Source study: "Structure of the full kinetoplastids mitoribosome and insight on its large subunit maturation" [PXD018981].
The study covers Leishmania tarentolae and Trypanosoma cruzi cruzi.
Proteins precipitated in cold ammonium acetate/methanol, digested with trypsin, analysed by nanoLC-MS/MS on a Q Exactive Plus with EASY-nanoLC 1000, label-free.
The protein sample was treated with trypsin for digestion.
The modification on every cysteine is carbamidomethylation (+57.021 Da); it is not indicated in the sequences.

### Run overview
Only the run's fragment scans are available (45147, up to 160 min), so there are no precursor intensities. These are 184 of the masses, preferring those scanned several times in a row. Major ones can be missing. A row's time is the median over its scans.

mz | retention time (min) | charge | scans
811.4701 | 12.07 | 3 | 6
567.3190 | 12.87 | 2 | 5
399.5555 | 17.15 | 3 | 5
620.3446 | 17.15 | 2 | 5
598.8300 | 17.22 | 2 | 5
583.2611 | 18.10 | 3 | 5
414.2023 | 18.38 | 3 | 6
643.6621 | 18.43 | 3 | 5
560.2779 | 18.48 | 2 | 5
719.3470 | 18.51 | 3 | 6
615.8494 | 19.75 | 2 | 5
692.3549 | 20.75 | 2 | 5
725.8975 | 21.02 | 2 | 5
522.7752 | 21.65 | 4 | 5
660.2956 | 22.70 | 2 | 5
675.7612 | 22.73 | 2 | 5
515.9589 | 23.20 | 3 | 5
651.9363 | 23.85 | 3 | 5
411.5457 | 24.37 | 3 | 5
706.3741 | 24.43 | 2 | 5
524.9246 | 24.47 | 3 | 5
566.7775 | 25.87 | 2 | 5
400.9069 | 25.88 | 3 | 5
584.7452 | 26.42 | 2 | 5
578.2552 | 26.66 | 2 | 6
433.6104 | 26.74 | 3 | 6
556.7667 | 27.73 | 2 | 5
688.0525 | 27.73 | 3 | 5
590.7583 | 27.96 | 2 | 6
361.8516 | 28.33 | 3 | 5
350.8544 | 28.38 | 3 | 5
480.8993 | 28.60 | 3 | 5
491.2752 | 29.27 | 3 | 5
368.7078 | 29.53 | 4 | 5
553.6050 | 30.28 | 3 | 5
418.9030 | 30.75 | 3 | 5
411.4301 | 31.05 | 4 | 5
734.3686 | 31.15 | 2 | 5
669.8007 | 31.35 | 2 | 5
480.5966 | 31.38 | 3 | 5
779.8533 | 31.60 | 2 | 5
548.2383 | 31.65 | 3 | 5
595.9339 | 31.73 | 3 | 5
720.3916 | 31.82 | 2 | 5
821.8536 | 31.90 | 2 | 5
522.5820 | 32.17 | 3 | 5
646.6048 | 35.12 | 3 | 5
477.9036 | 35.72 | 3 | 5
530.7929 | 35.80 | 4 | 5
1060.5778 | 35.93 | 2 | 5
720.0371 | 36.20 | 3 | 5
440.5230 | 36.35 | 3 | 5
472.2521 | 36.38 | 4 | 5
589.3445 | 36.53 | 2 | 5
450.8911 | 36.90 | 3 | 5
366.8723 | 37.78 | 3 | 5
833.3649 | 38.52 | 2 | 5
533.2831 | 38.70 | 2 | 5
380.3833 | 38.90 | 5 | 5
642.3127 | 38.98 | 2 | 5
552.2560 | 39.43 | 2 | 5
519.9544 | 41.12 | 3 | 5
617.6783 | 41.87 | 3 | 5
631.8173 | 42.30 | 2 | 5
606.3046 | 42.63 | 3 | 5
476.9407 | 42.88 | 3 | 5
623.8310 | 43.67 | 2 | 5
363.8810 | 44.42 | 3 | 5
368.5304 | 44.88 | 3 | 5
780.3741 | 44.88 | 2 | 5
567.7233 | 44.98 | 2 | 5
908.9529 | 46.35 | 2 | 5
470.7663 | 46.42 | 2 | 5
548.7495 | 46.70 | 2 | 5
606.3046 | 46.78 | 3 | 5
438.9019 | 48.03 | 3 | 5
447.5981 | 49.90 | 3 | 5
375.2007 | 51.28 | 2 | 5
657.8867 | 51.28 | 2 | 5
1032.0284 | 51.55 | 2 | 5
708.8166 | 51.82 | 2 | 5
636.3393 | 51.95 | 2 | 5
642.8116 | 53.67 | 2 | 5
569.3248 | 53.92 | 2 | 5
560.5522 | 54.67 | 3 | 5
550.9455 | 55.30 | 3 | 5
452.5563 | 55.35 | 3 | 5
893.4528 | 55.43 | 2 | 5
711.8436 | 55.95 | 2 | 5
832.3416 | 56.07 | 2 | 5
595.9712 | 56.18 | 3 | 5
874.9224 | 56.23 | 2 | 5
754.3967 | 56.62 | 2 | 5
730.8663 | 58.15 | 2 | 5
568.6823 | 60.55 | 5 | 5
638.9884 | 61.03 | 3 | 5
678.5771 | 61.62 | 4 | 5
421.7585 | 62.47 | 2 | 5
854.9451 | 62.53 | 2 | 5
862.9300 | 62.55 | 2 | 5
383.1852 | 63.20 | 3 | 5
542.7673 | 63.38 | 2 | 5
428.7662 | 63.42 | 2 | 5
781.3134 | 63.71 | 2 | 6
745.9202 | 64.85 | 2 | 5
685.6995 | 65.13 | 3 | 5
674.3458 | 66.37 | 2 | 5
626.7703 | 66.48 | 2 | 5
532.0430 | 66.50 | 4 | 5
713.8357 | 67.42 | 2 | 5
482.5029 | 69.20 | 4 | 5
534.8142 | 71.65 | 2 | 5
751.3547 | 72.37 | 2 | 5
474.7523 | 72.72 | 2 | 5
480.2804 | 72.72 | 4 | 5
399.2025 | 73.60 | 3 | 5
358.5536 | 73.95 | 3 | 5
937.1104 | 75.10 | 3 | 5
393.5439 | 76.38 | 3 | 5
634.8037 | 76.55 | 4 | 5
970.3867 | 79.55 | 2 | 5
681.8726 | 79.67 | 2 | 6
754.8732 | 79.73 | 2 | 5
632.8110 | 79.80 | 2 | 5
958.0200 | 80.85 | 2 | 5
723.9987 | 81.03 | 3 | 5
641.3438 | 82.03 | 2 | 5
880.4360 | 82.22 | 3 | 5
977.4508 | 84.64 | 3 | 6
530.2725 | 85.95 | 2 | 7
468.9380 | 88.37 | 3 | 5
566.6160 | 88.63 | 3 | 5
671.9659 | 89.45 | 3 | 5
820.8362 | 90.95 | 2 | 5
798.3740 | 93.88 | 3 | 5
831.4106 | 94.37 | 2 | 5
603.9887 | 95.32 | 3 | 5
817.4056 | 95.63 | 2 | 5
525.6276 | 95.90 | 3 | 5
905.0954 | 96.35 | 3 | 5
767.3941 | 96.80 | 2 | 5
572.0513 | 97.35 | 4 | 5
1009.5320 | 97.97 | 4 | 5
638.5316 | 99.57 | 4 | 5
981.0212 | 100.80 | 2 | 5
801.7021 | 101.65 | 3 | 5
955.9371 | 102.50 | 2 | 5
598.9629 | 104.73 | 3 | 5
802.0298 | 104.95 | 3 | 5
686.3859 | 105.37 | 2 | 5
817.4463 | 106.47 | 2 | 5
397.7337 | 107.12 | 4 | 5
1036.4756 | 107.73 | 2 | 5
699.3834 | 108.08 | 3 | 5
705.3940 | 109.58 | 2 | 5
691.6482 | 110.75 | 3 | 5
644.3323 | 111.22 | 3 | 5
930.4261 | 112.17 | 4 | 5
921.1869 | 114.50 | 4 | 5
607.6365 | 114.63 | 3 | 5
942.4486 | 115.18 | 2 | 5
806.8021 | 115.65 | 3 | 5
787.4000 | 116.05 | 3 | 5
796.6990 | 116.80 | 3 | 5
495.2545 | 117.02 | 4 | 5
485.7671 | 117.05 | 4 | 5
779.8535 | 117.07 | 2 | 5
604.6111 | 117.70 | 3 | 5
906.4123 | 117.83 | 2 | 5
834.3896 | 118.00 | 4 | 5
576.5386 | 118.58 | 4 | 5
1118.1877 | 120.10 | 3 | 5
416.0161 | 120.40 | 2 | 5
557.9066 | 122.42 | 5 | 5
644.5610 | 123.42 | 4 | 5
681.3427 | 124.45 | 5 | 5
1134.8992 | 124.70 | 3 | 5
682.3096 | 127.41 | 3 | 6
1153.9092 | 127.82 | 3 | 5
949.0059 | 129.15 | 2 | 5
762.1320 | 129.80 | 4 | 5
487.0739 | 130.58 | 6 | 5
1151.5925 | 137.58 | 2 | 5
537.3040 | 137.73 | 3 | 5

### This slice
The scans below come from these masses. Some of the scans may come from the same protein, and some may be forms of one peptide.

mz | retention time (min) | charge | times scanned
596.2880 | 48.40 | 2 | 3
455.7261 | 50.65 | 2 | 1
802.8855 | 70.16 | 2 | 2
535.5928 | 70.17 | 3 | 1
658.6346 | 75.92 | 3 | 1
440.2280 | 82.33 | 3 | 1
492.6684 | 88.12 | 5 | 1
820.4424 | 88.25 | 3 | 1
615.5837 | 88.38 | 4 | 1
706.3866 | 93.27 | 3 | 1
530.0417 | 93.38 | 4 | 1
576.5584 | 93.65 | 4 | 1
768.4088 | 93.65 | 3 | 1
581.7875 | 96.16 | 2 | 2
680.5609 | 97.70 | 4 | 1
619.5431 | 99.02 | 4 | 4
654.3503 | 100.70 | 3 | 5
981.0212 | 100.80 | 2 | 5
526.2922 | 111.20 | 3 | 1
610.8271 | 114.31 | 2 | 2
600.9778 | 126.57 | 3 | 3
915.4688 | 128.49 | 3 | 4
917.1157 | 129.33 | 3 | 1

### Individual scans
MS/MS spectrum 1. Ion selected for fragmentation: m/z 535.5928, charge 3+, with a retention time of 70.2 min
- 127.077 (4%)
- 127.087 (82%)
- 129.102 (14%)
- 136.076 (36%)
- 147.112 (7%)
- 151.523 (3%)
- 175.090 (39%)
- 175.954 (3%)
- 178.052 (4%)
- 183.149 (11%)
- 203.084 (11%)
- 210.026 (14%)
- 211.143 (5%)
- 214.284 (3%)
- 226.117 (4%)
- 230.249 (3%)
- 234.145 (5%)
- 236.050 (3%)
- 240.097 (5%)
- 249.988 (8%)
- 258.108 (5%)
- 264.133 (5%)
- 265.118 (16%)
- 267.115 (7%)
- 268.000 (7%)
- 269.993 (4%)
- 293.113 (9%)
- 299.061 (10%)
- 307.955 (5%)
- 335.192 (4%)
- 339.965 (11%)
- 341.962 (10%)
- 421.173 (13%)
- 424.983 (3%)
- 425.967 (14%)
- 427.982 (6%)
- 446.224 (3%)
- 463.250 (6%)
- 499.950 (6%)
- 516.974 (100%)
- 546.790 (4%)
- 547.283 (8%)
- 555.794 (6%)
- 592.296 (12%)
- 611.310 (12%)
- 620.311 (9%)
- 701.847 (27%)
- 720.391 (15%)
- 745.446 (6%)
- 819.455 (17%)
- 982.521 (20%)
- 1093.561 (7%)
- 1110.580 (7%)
Interpreted peaks: 147.112 y1 +K; 234.145 y2 +S; 335.192 y3 +T; 463.250 y4 +Q; 592.296 y5 +E; 720.391 y6 +K; 819.455 y7 +V; 982.521 y8 +Y; 1110.580 y9 +Q; 555.794 y9++; 620.311 y10++ +E; 701.847 y11++ +Y; 203.084 b2 +AM; 129.102 y1-H2O; 446.224 y4-NH3; 1093.561 y9-NH3; 546.790 y9-H2O++; 547.283 y9-NH3++; 611.310 y10-H2O++; 175.090 a2; 421.173 YEQ internal; 136.076 imm. Y
Ranked matches:
  AMYEQYVKEQTSK, probability 99%
From: Uncharacterized protein (C3747_136g108, A0A2V2W9E3, Trypanosoma cruzi)

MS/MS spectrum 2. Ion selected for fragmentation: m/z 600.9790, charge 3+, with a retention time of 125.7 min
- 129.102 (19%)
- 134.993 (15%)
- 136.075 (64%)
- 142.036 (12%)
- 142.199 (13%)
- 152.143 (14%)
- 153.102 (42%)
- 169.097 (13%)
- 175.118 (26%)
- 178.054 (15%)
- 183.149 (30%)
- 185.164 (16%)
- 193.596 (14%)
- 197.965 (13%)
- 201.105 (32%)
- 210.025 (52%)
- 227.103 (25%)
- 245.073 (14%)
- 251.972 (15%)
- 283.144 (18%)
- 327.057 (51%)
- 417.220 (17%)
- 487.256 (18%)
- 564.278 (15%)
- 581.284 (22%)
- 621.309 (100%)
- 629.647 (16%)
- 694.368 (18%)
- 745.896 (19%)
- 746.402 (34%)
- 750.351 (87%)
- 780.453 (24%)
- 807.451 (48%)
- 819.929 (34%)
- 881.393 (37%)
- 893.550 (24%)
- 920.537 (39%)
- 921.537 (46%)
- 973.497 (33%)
Interpreted peaks: 175.118 y1 +R; 417.220 y3 +QN; 621.309 y5 +GF; 750.351 y6 +E; 881.393 y7 +M; 745.896 y12++; 581.284 b4; 694.368 b5 +L; 807.451 b6 +L; 920.537 b7 +L; 283.144 a2; 487.256 LLME internal; 136.075 imm. Y; 746.402 y12++ M+1
Ranked matches:
  YFNRLLLMEGFQNR, probability 99%
From: Uncharacterized protein (C3747_136g108, A0A2V2W9E3, Trypanosoma cruzi)

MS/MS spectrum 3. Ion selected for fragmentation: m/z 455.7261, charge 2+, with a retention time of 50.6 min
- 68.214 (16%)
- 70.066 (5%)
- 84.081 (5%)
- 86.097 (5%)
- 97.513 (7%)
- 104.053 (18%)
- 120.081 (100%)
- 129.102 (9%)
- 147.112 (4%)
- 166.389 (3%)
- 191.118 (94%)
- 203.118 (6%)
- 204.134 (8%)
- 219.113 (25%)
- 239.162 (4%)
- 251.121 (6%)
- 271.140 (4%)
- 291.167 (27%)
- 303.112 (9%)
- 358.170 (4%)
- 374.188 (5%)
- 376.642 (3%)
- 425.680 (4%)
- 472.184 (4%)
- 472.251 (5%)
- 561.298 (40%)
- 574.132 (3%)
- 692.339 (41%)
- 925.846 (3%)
Interpreted peaks: 147.112 y1 +K; 204.134 y2 +G; 291.167 y3 +S; 561.298 y6 +GNV; 692.339 y7 +M; 219.113 b2 +AF; 129.102 y1-H2O; 191.118 a2; 271.140 GNV internal; 303.112 MGN internal; 358.170 GNVS internal; 84.081 imm. K-NH3; 104.053 imm. M; 120.081 imm. F
Ranked matches:
  AFMGNVSGK, probability 90%
From: Uncharacterized protein (C3747_136g108, A0A2V2W9E3, Trypanosoma cruzi)

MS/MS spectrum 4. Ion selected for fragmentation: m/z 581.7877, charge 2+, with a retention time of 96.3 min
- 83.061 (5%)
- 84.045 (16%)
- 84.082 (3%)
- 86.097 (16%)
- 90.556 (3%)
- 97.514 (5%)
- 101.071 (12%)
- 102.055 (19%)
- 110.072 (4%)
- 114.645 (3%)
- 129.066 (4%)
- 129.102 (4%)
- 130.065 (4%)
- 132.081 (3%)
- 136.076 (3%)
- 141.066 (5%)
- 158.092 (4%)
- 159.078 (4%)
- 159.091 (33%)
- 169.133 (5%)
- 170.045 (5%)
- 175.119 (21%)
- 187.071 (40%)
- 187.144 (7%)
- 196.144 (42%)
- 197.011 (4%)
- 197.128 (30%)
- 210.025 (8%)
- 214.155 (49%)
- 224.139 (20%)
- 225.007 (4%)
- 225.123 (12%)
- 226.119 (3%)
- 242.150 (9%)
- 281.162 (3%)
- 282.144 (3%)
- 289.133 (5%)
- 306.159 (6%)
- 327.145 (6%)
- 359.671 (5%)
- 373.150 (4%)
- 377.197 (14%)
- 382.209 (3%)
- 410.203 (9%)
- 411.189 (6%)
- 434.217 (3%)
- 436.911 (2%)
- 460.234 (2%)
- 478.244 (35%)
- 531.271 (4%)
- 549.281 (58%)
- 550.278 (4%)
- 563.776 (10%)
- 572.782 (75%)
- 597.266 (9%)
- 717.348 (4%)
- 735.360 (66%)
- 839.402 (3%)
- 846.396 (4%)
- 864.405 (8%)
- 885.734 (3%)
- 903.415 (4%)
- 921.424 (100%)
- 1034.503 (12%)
Interpreted peaks: 175.119 y1 +R; 306.159 y2 +M; 377.197 y3 +A; 478.244 y4 +T; 549.281 y5 +A; 735.360 y6 +W; 864.405 y7 +E; 921.424 y8 +G; 1034.503 y9 +L; 242.150 b2 +QL; 158.092 y1-NH3; 289.133 y2-NH3; 460.234 y4-H2O; 531.271 y5-H2O; 717.348 y6-H2O; 359.671 y6-NH3++; 846.396 y7-H2O; 903.415 y8-H2O; 224.139 b2-H2O; 225.123 b2-NH3; 281.162 b3-H2O; 282.144 b3-NH3; 410.203 b4-H2O; 411.189 b4-NH3; 597.266 b5-NH3; 839.402 b8-H2O; 101.071 a1; 214.155 a2; 572.782 p-H2O++; 187.071 GE internal; 373.150 GEW internal; 84.045 imm. E-H2O; 86.097 imm. L/I; 102.055 imm. E; 159.091 imm. W
Ranked matches:
  QLGEWATAMR, probability 99%
From: Uncharacterized protein (C3747_136g108, A0A2V2W9E3, Trypanosoma cruzi)

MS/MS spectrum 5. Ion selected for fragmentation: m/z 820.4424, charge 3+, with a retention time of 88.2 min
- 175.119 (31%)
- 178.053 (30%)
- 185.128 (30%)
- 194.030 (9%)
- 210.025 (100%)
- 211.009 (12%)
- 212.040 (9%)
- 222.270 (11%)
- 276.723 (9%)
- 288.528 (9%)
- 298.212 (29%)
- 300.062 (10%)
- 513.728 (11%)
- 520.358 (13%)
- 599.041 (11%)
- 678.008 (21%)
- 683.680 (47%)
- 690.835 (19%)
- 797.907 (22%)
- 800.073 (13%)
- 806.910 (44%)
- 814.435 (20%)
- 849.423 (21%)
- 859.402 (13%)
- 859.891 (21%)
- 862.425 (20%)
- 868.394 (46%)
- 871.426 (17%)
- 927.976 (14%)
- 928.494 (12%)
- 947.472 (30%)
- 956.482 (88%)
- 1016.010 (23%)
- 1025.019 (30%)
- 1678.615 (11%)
Interpreted peaks: 175.119 y1 +R; 806.910 y14++; 871.426 y15++ +E; 927.976 y16++ +L; 956.482 y17++ +G; 1025.019 y18++ +H; 185.128 b2 +IA; 298.212 b3 +L; 797.907 y14-H2O++; 862.425 y15-H2O++; 947.472 y17-H2O++; 1016.010 y18-H2O++; 814.435 p-H2O+++
Ranked matches:
  IALLHGLEPVANETAQERDARR, probability 90%
From: Uncharacterized protein (C3747_136g108, A0A2V2W9E3, Trypanosoma cruzi)

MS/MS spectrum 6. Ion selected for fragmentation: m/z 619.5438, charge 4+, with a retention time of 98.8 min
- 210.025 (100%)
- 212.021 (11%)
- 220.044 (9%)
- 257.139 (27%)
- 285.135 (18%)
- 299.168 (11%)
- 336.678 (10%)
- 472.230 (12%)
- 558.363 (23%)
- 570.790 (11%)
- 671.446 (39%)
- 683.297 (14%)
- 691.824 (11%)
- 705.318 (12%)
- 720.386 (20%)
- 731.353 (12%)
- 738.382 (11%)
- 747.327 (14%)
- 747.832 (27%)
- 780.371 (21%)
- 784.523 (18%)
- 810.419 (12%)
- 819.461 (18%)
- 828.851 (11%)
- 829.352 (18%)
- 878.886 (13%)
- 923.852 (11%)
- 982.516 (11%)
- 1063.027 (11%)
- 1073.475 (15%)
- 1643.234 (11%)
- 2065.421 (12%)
Against scan 1, the neutral mass is about 870.39 Da heavier. Shared peaks include that scan's y6, y7 and y8. Moved by the same mass: that scan's b2 to 1073.475 (b9 here).
Interpreted peaks: 720.386 y6; 819.461 y7 +V; 982.516 y8 +Y; 285.135 b2 +HF; 1073.475 b9; 683.297 b11++ +YE; 747.327 b12++ +Q; 828.851 b13++ +Y; 257.139 a2; 829.352 b13++ M+1
Ranked matches:
  HFTAEERAMYEQYVKEQTSK, probability 90%
From: Uncharacterized protein (C3747_136g108, A0A2V2W9E3, Trypanosoma cruzi)

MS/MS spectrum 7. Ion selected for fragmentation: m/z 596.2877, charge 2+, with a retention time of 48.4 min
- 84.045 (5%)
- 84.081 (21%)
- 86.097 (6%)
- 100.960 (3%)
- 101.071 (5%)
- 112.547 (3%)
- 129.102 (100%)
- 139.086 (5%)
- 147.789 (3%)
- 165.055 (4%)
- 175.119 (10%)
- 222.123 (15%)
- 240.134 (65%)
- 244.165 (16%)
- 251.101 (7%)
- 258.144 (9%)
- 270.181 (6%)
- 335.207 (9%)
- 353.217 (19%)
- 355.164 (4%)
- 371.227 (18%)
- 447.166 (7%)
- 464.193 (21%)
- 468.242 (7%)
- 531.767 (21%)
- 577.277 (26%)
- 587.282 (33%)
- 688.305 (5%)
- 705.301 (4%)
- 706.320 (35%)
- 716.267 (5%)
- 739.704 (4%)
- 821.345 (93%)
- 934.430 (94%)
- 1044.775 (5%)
Interpreted peaks: 175.119 y1 +R; 464.193 y3 +CE; 577.277 y4 +I; 706.320 y5 +E; 821.345 y6 +D; 934.430 y7 +L; 531.767 y8++ +K; 258.144 b2 +EK; 371.227 b3 +L; 447.166 y3-NH3; 688.305 y5-H2O; 240.134 b2-H2O; 353.217 b3-H2O; 468.242 b4-H2O; 587.282 p-H2O++; 84.045 imm. E-H2O; 84.081 imm. K-NH3; 86.097 imm. L/I
Ranked matches:
  EKLDEICER, probability 99%
From: Uncharacterized protein (C3747_136g108, A0A2V2W9E3, Trypanosoma cruzi)

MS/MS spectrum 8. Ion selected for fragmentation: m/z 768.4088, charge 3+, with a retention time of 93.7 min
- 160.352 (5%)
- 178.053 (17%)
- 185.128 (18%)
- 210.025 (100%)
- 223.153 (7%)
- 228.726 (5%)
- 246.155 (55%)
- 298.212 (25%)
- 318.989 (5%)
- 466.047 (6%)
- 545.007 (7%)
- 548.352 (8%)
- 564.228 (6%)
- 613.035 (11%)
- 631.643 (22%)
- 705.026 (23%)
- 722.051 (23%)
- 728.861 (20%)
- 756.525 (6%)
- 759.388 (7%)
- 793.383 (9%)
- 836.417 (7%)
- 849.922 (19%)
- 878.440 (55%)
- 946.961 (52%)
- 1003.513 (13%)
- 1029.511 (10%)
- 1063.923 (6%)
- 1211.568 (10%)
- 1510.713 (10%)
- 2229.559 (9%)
Against scan 5, this peptide measures about 156.10 Da lighter. The peaks in common include scan 5's b2 and b3. Moved by the same mass, divided by the ion's charge: scan 5's y14++ to 728.861 (y13++ here), y15++ to 793.383 (y14++ here), y16++ to 849.922 (y15++ here), y17++ to 878.440 (y16++ here), y18++ to 946.961 (y17++ here).
Interpreted peaks: 246.155 y2 +AR; 728.861 y13++; 793.383 y14++ +E; 849.922 y15++ +L; 878.440 y16++ +G; 946.961 y17++ +H; 1003.513 y18++ +L; 185.128 b2 +IA; 298.212 b3 +L; 548.352 b5 +LH
Ranked matches:
  IALLHGLEPVANETAQERDAR, probability 90%
From: Uncharacterized protein (C3747_136g108, A0A2V2W9E3, Trypanosoma cruzi)

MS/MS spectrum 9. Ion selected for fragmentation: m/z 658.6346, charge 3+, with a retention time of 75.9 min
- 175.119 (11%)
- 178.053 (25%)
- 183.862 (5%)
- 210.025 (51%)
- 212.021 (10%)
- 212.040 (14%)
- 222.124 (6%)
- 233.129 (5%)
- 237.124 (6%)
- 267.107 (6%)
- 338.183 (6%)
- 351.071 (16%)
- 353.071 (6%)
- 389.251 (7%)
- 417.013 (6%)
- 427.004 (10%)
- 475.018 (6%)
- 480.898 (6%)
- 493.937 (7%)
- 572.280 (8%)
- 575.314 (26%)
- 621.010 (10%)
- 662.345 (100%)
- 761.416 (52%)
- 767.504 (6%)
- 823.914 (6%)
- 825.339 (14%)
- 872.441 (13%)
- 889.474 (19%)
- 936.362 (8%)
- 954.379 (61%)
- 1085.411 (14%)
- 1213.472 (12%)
Interpreted peaks: 175.119 y1 +R; 389.251 y3 +TL; 575.314 y5 +GE; 662.345 y6 +S; 761.416 y7 +V; 889.474 y8 +Q; 825.339 b7; 954.379 b8 +E; 1085.411 b9 +M; 1213.472 b10 +Q; 872.441 y8-NH3; 936.362 b8-H2O
Ranked matches:
  ELHTNDDEMQVSGETLR, probability 99%
From: Uncharacterized protein (C3747_136g108, A0A2V2W9E3, Trypanosoma cruzi)

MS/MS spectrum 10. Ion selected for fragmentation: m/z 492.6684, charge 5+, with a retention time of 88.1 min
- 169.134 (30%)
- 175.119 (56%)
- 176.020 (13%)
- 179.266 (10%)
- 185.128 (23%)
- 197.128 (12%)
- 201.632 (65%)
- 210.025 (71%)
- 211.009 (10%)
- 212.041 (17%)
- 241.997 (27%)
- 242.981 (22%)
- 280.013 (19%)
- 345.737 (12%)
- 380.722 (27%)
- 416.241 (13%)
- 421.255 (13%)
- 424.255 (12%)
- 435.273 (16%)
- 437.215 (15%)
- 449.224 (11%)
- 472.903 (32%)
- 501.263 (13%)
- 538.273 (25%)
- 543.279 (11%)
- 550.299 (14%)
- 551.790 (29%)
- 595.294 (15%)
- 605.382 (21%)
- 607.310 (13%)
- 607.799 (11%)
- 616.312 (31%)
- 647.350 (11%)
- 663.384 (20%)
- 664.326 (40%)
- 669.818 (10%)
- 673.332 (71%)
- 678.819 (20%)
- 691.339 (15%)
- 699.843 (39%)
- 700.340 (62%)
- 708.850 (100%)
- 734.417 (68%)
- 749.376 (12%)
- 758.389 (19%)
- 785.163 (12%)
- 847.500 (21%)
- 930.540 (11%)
Interpreted peaks: 175.119 y1 +R; 201.632 y3++ +AR; 501.263 y8++; 551.790 y9++ +T; 616.312 y10++ +E; 673.332 y11++ +N; 449.224 y11+++; 708.850 y12++ +A; 472.903 y12+++; 758.389 y13++ +V; 538.273 y14+++ +P; 185.128 b2 +IA; 605.382 b6; 847.500 b8 +LE; 424.255 b8++; 543.279 y9-NH3++; 607.310 y10-H2O++; 607.799 y10-NH3++; 664.326 y11-H2O++; 699.843 y12-H2O++; 700.340 y12-NH3++; 749.376 y13-H2O++; 169.134 PV-CO internal; 197.128 PV internal; 421.255 LLHG internal; 435.273 ALLH internal; 437.215 HGLE internal
Ranked matches:
  IALLHGLEPVANETAQERDARR, probability 98%
From: Uncharacterized protein (C3747_136g108, A0A2V2W9E3, Trypanosoma cruzi)

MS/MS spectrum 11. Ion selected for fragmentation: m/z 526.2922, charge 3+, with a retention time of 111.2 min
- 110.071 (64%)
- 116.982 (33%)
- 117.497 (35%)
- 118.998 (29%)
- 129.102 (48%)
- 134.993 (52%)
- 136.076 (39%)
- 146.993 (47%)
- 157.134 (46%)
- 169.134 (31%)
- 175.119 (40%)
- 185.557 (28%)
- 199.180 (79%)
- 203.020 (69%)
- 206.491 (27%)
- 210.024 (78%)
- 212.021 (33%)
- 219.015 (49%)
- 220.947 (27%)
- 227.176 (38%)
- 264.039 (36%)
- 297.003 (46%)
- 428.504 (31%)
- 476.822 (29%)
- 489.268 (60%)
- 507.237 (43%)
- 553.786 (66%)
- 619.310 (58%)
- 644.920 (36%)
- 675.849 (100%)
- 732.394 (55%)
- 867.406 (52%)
Interpreted peaks: 175.119 y1 +R; 489.268 y8++; 553.786 y9++ +E; 619.310 y10++ +M; 675.849 y11++ +L; 732.394 y12++ +L; 227.176 b2 +LL; 199.180 a2
Ranked matches:
  LLLMEGFQNRISR, probability 99%
From: Uncharacterized protein (C3747_136g108, A0A2V2W9E3, Trypanosoma cruzi)

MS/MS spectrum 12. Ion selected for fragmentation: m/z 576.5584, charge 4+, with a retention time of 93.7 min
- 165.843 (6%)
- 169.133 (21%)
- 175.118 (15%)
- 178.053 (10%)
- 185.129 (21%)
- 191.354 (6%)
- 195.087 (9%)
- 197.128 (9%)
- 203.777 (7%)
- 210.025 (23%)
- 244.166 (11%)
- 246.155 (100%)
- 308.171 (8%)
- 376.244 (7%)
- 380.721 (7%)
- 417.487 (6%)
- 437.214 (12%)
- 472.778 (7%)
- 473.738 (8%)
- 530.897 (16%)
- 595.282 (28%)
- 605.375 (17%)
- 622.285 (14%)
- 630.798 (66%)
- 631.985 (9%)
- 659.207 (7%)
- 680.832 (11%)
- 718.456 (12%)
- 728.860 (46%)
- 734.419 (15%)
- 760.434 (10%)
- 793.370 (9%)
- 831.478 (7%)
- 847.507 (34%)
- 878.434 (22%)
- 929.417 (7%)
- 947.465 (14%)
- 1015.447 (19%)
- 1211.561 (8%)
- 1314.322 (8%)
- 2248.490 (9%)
Same neutral mass as scan 8, at another charge and at about the same time. Recurring here: scan 8's b2, y2, y13++, y14++ and y16++.
Interpreted peaks: 175.118 y1 +R; 246.155 y2 +A; 473.738 y8++; 595.282 y10++ +NE; 630.798 y11++ +A; 728.860 y13++ +PV; 793.370 y14++ +E; 878.434 y16++ +GL; 185.129 b2 +IA; 605.375 b6; 718.456 b7 +L; 847.507 b8 +E; 472.778 b9++ +P; 622.285 y11-NH3++; 169.133 PV-CO internal; 195.087 HG internal; 197.128 PV internal; 308.171 LHG internal; 437.214 HGLE internal
Ranked matches:
  IALLHGLEPVANETAQERDAR, probability 99%
From: Uncharacterized protein (C3747_136g108, A0A2V2W9E3, Trypanosoma cruzi)

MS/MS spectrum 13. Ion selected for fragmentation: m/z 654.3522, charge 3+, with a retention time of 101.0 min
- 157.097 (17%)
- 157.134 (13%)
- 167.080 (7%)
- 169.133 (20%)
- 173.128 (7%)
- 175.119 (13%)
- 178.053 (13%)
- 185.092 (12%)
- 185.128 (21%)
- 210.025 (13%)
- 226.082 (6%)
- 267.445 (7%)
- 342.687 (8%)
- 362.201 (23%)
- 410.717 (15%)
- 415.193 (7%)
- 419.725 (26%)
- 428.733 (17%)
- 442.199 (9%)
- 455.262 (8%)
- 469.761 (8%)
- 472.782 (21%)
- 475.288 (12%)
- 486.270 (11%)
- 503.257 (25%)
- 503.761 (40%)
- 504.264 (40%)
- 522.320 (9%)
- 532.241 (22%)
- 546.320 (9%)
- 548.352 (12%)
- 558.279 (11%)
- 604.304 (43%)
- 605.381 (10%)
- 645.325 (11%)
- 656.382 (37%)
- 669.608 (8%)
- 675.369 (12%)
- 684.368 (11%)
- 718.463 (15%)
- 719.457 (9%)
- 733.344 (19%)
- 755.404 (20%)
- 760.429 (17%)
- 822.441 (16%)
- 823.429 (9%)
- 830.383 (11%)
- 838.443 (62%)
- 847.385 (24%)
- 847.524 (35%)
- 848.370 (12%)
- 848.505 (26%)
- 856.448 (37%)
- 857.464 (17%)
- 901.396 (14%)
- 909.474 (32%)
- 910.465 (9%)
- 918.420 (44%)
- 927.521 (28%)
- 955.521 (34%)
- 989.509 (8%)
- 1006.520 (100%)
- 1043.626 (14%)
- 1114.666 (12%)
Relative to scan 12, the neutral mass is about 342.17 Da lighter. The peaks in common include scan 12's b2, b6, b7, b9++ and y1.
Interpreted peaks: 175.119 y1 +R; 503.257 y4 +AQE; 604.304 y5 +T; 733.344 y6 +E; 847.385 y7 +N; 918.420 y8 +A; 185.128 b2 +IA; 548.352 b5 +LLH; 605.381 b6 +G; 718.463 b7 +L; 472.782 b9++ +EP; 1043.626 b10 +V; 522.320 b10++; 1114.666 b11 +A; 415.193 y3-NH3; 901.396 y8-NH3; 823.429 y15-H2O++; 157.134 a2
Ranked matches:
  IALLHGLEPVANETAQER, probability 99%
From: Uncharacterized protein (C3747_136g108, A0A2V2W9E3, Trypanosoma cruzi)
Likely interfering peptide: TLRDPTATVPSFEAISQK, 3+, precursor 654.35. Ions: 362.201 y3; 475.288 y4; 486.270 b4; 675.369 y6; 684.368 b6; 755.404 b7; 822.441 y7; 856.448 b8; 909.474 y8; 955.521 b9; 1006.520 y9

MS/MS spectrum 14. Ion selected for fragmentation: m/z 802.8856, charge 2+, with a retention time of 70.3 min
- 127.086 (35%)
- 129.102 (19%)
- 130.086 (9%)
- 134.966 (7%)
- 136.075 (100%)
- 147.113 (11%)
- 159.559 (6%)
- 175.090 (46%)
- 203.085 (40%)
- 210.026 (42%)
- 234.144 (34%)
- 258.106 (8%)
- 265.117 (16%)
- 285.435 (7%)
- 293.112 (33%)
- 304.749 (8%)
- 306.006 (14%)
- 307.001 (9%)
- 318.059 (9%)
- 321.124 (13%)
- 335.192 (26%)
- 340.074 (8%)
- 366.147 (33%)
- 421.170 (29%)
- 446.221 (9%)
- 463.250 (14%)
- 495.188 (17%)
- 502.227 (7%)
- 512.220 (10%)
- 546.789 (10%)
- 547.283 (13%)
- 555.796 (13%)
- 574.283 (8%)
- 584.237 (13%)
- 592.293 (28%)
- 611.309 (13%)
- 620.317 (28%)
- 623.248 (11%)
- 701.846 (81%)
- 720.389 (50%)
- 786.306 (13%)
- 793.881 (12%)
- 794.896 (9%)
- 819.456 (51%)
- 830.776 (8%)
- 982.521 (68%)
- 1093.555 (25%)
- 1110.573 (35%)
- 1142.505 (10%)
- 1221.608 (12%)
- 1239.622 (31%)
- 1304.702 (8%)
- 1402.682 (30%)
The same neutral mass as scan 1, in a different charge state and at about the same time. Recurring here: that scan's y5, y6, y7, y8, y9, y9++, y10++ and y11++.
Interpreted peaks: 147.113 y1 +K; 234.144 y2 +S; 335.192 y3 +T; 463.250 y4 +Q; 592.293 y5 +E; 720.389 y6 +K; 819.456 y7 +V; 982.521 y8 +Y; 1110.573 y9 +Q; 555.796 y9++; 1239.622 y10 +E; 620.317 y10++; 1402.682 y11 +Y; 701.846 y11++; 203.085 b2 +AM; 366.147 b3 +Y; 495.188 b4 +E; 623.248 b5 +Q; 786.306 b6 +Y; 1142.505 b9 +VKE; 129.102 y1-H2O; 130.086 y1-NH3; 446.221 y4-NH3; 574.283 y5-H2O; 1093.555 y9-NH3; 546.789 y9-H2O++; 547.283 y9-NH3++; 1221.608 y10-H2O; 611.309 y10-H2O++; 175.090 a2; 793.881 p-H2O++; 258.106 EQ internal; 265.117 YE-CO internal; 293.112 YE internal; 421.170 YEQ internal; 584.237 YEQY internal; 136.075 imm. Y
Ranked matches:
  AMYEQYVKEQTSK, probability 99%
From: Uncharacterized protein (C3747_136g108, A0A2V2W9E3, Trypanosoma cruzi)

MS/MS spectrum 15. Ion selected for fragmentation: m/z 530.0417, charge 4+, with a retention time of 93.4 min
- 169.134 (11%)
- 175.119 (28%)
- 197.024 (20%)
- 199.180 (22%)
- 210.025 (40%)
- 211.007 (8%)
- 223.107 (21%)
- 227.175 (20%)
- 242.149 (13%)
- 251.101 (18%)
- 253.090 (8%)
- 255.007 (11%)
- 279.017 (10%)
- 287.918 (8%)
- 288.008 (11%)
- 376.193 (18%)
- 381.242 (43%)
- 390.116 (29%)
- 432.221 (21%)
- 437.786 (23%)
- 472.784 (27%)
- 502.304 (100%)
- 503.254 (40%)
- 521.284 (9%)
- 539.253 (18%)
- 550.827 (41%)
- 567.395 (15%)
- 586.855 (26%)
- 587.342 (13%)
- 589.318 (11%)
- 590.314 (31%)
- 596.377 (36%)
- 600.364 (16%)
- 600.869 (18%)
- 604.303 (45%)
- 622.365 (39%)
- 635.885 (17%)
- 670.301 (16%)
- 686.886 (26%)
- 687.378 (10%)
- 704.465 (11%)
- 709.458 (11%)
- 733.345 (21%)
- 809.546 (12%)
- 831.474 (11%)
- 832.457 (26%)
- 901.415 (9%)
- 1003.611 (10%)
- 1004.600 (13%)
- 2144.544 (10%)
Compared with scan 13, this peptide measures about 156.10 Da heavier. Recurring here: scan 13's y1, y4, y5 and y6. Shifted by that mass, divided by the ion's charge: that scan's b9++ to 550.827 (b10++ here), b10++ to 600.364 (b11++ here).
Interpreted peaks: 175.119 y1 +R; 432.221 y3 +QE; 503.254 y4 +A; 604.303 y5 +T; 733.345 y6 +E; 567.395 b5; 381.242 b7++ +HG; 437.786 b8++ +L; 1003.611 b9 +E; 502.304 b9++; 550.827 b10++ +P; 600.364 b11++ +V; 635.885 b12++ +A; 199.180 LL-CO internal; 227.175 LL internal; 600.869 b11++ M+1
Ranked matches:
  RIALLHGLEPVANETAQER, probability 99%
From: Uncharacterized protein (C3747_136g108, A0A2V2W9E3, Trypanosoma cruzi)

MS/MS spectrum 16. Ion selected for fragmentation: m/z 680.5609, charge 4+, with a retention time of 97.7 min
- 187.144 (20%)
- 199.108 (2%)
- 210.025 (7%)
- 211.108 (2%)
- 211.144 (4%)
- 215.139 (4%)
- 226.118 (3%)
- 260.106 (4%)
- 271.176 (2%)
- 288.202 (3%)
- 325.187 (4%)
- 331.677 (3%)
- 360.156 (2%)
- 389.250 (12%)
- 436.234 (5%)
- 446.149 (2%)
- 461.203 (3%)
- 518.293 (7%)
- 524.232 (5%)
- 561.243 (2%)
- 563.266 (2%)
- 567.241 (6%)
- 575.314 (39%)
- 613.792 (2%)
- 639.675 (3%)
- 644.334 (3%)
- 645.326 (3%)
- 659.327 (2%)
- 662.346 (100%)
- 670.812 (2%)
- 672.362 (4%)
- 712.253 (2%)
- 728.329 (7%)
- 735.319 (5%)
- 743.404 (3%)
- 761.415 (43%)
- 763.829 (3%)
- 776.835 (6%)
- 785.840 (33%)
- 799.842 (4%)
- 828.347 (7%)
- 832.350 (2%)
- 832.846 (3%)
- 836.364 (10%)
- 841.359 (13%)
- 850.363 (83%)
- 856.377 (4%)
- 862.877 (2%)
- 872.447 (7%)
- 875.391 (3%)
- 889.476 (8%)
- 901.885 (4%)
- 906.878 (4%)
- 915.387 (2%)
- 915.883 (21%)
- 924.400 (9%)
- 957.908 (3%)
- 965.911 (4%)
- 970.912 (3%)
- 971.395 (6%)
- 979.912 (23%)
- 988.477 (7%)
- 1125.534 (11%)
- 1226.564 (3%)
Compared with scan 9, the neutral mass is about 745.33 Da heavier. Recurring here: scan 9's y3, y5, y6, y7 and y8.
Interpreted peaks: 288.202 y2 +LR; 389.250 y3 +T; 518.293 y4 +E; 575.314 y5 +G; 662.346 y6 +S; 331.677 y6++; 761.415 y7 +V; 889.476 y8 +Q; 199.108 b2 +TP; 461.203 b4 +FD; 875.391 b7 +ERE; 988.477 b8 +L; 1125.534 b9 +H; 563.266 b9++; 613.792 b10++ +T; 670.812 b11++ +N; 728.329 b12++ +D; 785.840 b13++ +D; 524.232 b13+++; 850.363 b14++ +E; 567.241 b14+++; 915.883 b15++ +M; 979.912 b16++ +Q; 271.176 y2-NH3; 644.334 y6-H2O; 645.326 y6-NH3; 743.404 y7-H2O; 872.447 y8-NH3; 436.234 y8-H2O++; 776.835 b13-H2O++; 841.359 b14-H2O++; 906.878 b15-H2O++; 970.912 b16-H2O++; 971.395 b16-NH3++; 187.144 TL-CO internal; 215.139 TL internal; 260.106 MQ internal; 360.156 PFD internal; 446.149 TNDD internal
Ranked matches:
  TPFDERELHTNDDEMQVSGETLR, probability 99%
From: Uncharacterized protein (C3747_136g108, A0A2V2W9E3, Trypanosoma cruzi)

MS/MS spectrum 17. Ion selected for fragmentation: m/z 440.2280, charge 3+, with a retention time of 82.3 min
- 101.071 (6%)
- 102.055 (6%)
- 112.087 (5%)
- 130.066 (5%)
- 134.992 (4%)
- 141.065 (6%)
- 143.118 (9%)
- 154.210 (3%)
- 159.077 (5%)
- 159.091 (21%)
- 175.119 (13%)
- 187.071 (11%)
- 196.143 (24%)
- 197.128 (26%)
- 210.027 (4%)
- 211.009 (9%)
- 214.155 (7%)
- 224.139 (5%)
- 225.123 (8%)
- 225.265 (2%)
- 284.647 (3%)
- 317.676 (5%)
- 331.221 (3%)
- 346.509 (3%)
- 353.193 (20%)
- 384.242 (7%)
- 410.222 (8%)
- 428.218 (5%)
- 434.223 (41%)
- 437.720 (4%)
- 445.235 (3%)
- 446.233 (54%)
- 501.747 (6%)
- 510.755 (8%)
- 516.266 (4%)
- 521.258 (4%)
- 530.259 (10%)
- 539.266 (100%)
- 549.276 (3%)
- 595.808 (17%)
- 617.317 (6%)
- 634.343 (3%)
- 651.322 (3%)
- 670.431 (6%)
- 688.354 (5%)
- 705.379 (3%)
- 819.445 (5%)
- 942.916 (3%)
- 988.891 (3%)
Against scan 4, the neutral mass is about 156.10 Da heavier. Shared peaks include that scan's y1. Moved by the same mass: that scan's y4 to 634.343 (y5 here), y5 to 705.379 (y6 here).
Interpreted peaks: 175.119 y1 +R; 331.221 y2 +R; 634.343 y5 +TAM; 317.676 y5++; 705.379 y6 +A; 353.193 y6++; 446.233 y7++ +W; 510.755 y8++ +E; 539.266 y9++ +G; 595.808 y10++ +L; 428.218 b4; 445.235 y3-NH3; 516.266 y4-NH3; 617.317 y5-NH3; 688.354 y6-NH3; 437.720 y7-NH3++; 501.747 y8-H2O++; 530.259 y9-H2O++; 224.139 b2-H2O; 225.123 b2-NH3; 101.071 a1; 214.155 a2; 434.223 p-H2O+++; 159.077 GE-CO internal; 187.071 GE internal; 102.055 imm. E; 112.087 imm. R-NH3; 159.091 imm. W
Ranked matches:
  QLGEWATAMRR, probability 99%
From: Uncharacterized protein (C3747_136g108, A0A2V2W9E3, Trypanosoma cruzi)

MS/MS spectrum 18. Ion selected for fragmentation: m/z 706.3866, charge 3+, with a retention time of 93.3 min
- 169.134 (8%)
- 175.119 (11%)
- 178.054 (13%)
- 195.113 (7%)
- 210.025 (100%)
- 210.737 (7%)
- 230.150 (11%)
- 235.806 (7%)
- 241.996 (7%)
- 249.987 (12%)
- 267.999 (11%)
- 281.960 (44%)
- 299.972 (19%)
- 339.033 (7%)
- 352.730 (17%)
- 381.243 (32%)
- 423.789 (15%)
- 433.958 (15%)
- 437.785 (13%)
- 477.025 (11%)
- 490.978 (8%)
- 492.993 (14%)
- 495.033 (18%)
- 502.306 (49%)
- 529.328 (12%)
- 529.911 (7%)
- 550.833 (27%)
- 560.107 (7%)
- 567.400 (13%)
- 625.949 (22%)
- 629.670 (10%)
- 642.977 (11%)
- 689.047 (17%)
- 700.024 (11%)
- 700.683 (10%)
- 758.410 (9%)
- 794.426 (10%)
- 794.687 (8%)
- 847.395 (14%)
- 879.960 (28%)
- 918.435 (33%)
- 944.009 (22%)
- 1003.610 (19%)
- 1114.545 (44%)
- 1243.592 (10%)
Same neutral mass as scan 15, at another charge and at about the same time. The peaks in common include that scan's b5, b7++, b8++, b9, b9++, b10++ and y1.
Interpreted peaks: 175.119 y1 +R; 847.395 y7; 918.435 y8 +A; 1114.545 y10 +PV; 1243.592 y11 +E; 567.400 b5; 352.730 b6++ +H; 381.243 b7++ +G; 437.785 b8++ +L; 1003.610 b9 +E; 502.306 b9++; 550.833 b10++ +P; 879.960 y16-H2O++
Ranked matches:
  RIALLHGLEPVANETAQER, probability 99%
From: Uncharacterized protein (C3747_136g108, A0A2V2W9E3, Trypanosoma cruzi)

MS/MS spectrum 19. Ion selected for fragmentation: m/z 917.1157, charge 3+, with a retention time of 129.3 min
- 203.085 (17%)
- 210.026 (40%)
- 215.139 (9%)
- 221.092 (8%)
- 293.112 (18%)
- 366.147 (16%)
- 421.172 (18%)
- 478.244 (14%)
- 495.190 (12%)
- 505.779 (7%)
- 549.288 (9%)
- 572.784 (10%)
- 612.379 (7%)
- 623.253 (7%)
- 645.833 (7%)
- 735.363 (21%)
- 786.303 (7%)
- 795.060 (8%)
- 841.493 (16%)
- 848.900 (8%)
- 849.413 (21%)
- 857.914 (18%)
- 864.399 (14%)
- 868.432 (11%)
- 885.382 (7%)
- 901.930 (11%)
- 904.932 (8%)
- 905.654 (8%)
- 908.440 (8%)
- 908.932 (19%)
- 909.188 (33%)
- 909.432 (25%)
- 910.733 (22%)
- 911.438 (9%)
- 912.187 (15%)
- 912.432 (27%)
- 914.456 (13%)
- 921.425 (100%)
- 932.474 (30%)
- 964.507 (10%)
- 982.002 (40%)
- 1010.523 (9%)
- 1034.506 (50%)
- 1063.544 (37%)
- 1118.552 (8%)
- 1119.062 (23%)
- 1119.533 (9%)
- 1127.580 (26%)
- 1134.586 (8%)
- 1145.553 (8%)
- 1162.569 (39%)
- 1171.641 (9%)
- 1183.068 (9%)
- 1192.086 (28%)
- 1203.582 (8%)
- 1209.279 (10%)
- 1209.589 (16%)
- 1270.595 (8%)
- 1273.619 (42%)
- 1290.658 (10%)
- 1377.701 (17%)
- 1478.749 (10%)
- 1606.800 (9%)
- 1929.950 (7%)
Interpreted peaks: 478.244 y4; 549.288 y5 +A; 735.363 y6 +W; 864.399 y7 +E; 921.425 y8 +G; 1034.506 y9 +L; 1162.569 y10 +Q; 1290.658 y11 +K; 645.833 y11++; 1377.701 y12 +S; 1478.749 y13 +T; 1606.800 y14 +Q; 868.432 y15++ +E; 932.474 y16++ +K; 982.002 y17++ +V; 1063.544 y18++ +Y; 1127.580 y19++ +Q; 1192.086 y20++ +E; 795.060 y20+++; 1273.619 y21++ +Y; 849.413 y21+++; 203.085 b2 +AM; 366.147 b3 +Y; 495.190 b4 +E; 623.253 b5 +Q; 786.303 b6 +Y; 885.382 b7 +V; 1270.595 b10 +KEQ; 857.914 b14++; 914.456 b15++ +L; 1145.553 y10-NH3; 572.784 y10-H2O++; 1118.552 y19-H2O++; 1119.062 y19-NH3++; 1183.068 y20-H2O++; 848.900 b14-H2O++; 293.112 YE internal; 421.172 YEQ internal
Ranked matches:
  AMYEQYVKEQTSKQLGEWATAMR as its M+1 isotope, probability 90%
From: Uncharacterized protein (C3747_136g108, A0A2V2W9E3, Trypanosoma cruzi)

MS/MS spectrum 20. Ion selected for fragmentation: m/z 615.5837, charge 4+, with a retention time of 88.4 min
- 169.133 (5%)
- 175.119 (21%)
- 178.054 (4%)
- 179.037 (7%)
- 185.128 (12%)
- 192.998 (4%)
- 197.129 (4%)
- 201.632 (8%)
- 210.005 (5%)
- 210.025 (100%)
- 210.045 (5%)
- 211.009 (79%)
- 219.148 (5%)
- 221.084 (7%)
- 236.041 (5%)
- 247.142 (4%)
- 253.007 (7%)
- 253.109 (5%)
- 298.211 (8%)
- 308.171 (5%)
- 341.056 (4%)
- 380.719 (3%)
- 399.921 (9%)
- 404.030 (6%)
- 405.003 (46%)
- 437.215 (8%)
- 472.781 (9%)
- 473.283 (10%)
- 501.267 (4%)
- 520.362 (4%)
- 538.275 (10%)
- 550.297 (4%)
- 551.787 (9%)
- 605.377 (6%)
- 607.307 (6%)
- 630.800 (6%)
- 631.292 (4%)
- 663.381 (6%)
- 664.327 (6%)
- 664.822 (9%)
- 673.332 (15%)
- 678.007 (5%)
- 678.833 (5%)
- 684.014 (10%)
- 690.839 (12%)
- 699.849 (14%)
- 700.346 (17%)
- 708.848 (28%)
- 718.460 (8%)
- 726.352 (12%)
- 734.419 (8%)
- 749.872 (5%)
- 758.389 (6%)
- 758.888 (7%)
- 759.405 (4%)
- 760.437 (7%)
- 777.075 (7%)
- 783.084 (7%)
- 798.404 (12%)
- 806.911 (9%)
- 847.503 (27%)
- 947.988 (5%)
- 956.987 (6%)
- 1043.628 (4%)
Same neutral mass as scan 10, at another charge and at about the same time. The peaks in common include scan 10's y1, y3++, y8++, y9++, y11++, y12++, y13++ and y14+++.
Interpreted peaks: 175.119 y1 +R; 201.632 y3++ +AR; 501.267 y8++; 551.787 y9++ +T; 673.332 y11++ +NE; 708.848 y12++ +A; 758.389 y13++ +V; 806.911 y14++ +P; 538.275 y14+++; 185.128 b2 +IA; 298.211 b3 +L; 605.377 b6 +LHG; 718.460 b7 +L; 847.503 b8 +E; 472.781 b9++ +P; 1043.628 b10 +V; 607.307 y10-H2O++; 664.327 y11-H2O++; 664.822 y11-NH3++; 699.849 y12-H2O++; 749.872 y13-NH3++; 798.404 y14-NH3++; 308.171 LHG internal; 437.215 HGLE internal; 473.283 b9++ M+1; 700.346 y12-H2O++ M+1; 758.888 y13++ M+1
Ranked matches:
  IALLHGLEPVANETAQERDARR, probability 99%
From: Uncharacterized protein (C3747_136g108, A0A2V2W9E3, Trypanosoma cruzi)

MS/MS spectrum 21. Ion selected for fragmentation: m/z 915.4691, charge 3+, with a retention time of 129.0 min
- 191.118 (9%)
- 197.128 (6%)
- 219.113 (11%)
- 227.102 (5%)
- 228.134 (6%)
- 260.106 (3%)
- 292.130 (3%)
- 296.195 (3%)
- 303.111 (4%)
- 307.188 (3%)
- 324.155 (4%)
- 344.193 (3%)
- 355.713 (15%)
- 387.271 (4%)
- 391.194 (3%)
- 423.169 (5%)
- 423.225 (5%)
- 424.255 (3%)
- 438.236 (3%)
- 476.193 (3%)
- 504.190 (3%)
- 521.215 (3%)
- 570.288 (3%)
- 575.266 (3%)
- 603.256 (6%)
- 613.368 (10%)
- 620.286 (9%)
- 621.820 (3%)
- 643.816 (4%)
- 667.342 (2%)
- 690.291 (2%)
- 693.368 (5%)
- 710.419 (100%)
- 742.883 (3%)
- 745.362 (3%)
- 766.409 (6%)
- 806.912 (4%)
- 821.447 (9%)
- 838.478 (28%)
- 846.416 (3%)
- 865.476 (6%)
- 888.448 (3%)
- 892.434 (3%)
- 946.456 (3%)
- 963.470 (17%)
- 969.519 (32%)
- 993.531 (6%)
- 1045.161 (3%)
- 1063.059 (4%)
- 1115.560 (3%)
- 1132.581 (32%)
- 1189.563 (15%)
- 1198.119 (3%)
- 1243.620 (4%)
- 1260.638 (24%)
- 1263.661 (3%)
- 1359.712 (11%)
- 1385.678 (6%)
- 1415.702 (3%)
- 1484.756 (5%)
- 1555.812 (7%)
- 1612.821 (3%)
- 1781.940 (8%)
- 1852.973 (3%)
Interpreted peaks: 387.271 y3 +VLR; 613.368 y5 +PE; 307.188 y5++; 710.419 y6 +P; 355.713 y6++; 838.478 y7 +Q; 969.519 y8 +M; 1132.581 y9 +Y; 1260.638 y10 +Q; 1359.712 y11 +V; 1555.812 y13 +PV; 1781.940 y15 +PE; 1852.973 y16 +A; 1063.059 y19++ +SGK; 1198.119 y22++ +GNV; 1263.661 y23++ +M; 219.113 b2 +AF; 521.215 b5 +MGN; 620.286 b6 +V; 892.434 b9 +SGK; 963.470 b10 +A; 1189.563 b12 +PE; 643.816 b13++ +P; 1385.678 b14 +V; 1484.756 b15 +V; 742.883 b15++; 1612.821 b16 +Q; 806.912 b16++; 888.448 b17++ +Y; 821.447 y7-NH3; 1115.560 y9-NH3; 1243.620 y10-NH3; 621.820 y10-H2O++; 504.190 b5-NH3; 603.256 b6-NH3; 690.291 b7-NH3; 946.456 b10-NH3; 191.118 a2; 197.128 PV internal; 227.102 PE internal; 228.134 VQ internal; 260.106 MQ internal; 292.130 QY internal; 296.195 PVV internal; 303.111 MGN internal; 324.155 PEP internal; 344.193 SGKA internal; 423.169 QYM internal; 423.225 PEPV internal; 424.255 PVVQ internal
Ranked matches:
  AFMGNVSGKAPEPVVQYMQPPEVLR, probability 99%
From: Uncharacterized protein (C3747_136g108, A0A2V2W9E3, Trypanosoma cruzi)

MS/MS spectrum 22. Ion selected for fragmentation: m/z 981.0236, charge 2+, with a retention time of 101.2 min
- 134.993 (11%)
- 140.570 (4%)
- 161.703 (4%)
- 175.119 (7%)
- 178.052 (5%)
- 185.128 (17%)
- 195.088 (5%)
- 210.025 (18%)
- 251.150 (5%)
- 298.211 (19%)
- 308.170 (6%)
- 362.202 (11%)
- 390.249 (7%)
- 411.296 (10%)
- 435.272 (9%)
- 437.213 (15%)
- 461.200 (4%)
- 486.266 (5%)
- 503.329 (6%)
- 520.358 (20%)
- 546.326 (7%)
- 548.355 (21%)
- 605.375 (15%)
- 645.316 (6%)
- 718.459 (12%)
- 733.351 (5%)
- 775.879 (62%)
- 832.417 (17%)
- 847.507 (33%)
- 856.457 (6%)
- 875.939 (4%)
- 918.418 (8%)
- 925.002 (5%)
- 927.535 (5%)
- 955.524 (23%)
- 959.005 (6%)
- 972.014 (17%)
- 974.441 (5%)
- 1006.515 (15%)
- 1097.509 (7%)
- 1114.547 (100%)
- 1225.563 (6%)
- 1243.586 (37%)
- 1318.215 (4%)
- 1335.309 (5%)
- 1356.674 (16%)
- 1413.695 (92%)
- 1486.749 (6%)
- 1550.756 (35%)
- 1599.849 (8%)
The same neutral mass as scan 13, in a different charge state and at about the same time. The peaks in common include that scan's b2, b5, b6, b7, y1, y6 and y8.
Interpreted peaks: 175.119 y1 +R; 733.351 y6; 918.418 y8 +AN; 1114.547 y10 +PV; 1243.586 y11 +E; 1356.674 y12 +L; 1413.695 y13 +G; 1550.756 y14 +H; 775.879 y14++; 832.417 y15++ +L; 185.128 b2 +IA; 298.211 b3 +L; 411.296 b4 +L; 548.355 b5 +H; 605.375 b6 +G; 718.459 b7 +L; 847.507 b8 +E; 520.358 a5; 972.014 p-H2O++; 195.088 HG internal; 251.150 LH internal; 308.170 LHG internal; 435.272 ALLH internal; 437.213 HGLE internal
Ranked matches:
  IALLHGLEPVANETAQER, probability 99%
From: Uncharacterized protein (C3747_136g108, A0A2V2W9E3, Trypanosoma cruzi)
Likely interfering peptide: TLRDPTATVPSFEAISQK, 2+, precursor 981.02. Ions: 362.202 y3; 486.266 b4; 546.326 y5; 955.524 b9; 1006.515 y9; 1486.749 b14

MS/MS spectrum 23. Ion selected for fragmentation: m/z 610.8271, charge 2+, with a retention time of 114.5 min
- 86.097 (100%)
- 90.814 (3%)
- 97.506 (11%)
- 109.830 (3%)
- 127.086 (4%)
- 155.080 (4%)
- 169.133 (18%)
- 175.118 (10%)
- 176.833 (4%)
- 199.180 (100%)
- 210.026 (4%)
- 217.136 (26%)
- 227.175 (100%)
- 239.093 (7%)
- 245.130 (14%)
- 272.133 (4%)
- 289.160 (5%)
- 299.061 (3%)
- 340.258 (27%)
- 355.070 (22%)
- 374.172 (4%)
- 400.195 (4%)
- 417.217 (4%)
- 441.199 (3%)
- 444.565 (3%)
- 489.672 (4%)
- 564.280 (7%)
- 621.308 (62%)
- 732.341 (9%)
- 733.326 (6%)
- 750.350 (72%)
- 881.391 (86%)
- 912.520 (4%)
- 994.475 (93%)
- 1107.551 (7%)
Against scan 11, this peptide measures about 356.22 Da lighter. Recurring here: that scan's b2 and y1. Moved by the same mass, divided by the ion's charge: that scan's y10++ to 441.199 (y7++ here).
Interpreted peaks: 175.118 y1 +R; 289.160 y2 +N; 417.217 y3 +Q; 621.308 y5 +GF; 750.350 y6 +E; 881.391 y7 +M; 441.199 y7++; 994.475 y8 +L; 1107.551 y9 +L; 227.175 b2 +LL; 340.258 b3 +L; 272.133 y2-NH3; 400.195 y3-NH3; 732.341 y6-H2O; 733.326 y6-NH3; 199.180 a2; 217.136 LM-CO internal; 245.130 LM internal; 374.172 LME internal; 86.097 imm. L/I
Ranked matches:
  LLLMEGFQNR, probability 99%
From: Uncharacterized protein (C3747_136g108, A0A2V2W9E3, Trypanosoma cruzi)

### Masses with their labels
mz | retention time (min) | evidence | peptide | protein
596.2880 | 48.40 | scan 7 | EKLDEICER | Uncharacterized protein (A0A2V2W9E3)
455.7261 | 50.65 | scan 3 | AFMGNVSGK | Uncharacterized protein (A0A2V2W9E3)
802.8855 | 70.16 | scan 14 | AMYEQYVKEQTSK | Uncharacterized protein (A0A2V2W9E3)
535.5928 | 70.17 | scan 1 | AMYEQYVKEQTSK | Uncharacterized protein (A0A2V2W9E3)
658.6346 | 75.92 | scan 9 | ELHTNDDEMQVSGETLR | Uncharacterized protein (A0A2V2W9E3)
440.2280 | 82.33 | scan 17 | QLGEWATAMRR | Uncharacterized protein (A0A2V2W9E3)
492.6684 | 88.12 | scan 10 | IALLHGLEPVANETAQERDARR | Uncharacterized protein (A0A2V2W9E3)
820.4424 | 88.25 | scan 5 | IALLHGLEPVANETAQERDARR | Uncharacterized protein (A0A2V2W9E3)
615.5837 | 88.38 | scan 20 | IALLHGLEPVANETAQERDARR | Uncharacterized protein (A0A2V2W9E3)
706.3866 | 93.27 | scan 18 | RIALLHGLEPVANETAQER | Uncharacterized protein (A0A2V2W9E3)
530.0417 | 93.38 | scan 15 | RIALLHGLEPVANETAQER | Uncharacterized protein (A0A2V2W9E3)
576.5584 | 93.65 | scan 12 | IALLHGLEPVANETAQERDAR | Uncharacterized protein (A0A2V2W9E3)
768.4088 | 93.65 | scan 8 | IALLHGLEPVANETAQERDAR | Uncharacterized protein (A0A2V2W9E3)
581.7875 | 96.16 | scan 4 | QLGEWATAMR | Uncharacterized protein (A0A2V2W9E3)
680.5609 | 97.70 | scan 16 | TPFDERELHTNDDEMQVSGETLR | Uncharacterized protein (A0A2V2W9E3)
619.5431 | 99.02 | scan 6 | HFTAEERAMYEQYVKEQTSK | Uncharacterized protein (A0A2V2W9E3)
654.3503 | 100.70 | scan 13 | IALLHGLEPVANETAQER | Uncharacterized protein (A0A2V2W9E3)
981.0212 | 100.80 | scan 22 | IALLHGLEPVANETAQER | Uncharacterized protein (A0A2V2W9E3)
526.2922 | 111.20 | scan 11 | LLLMEGFQNRISR | Uncharacterized protein (A0A2V2W9E3)
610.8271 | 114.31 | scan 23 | LLLMEGFQNR | Uncharacterized protein (A0A2V2W9E3)
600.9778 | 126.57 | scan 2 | YFNRLLLMEGFQNR | Uncharacterized protein (A0A2V2W9E3)
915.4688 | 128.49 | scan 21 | AFMGNVSGKAPEPVVQYMQPPEVLR | Uncharacterized protein (A0A2V2W9E3)
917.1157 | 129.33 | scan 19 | AMYEQYVKEQTSKQLGEWATAMR as its M+1 isotope | Uncharacterized protein (A0A2V2W9E3)

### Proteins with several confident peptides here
- Scans 1, 2, 3, 4, 5, 6, 7, 8, 9, 10, 11, 12, 13, 14, 15, 16, 17, 18, 19, 20, 21, 22 and 23: 17 peptides of Uncharacterized protein (C3747_136g108, A0A2V2W9E3, Trypanosoma cruzi). These scans cover residues 540-594 and 643-715 of its 1175 residues.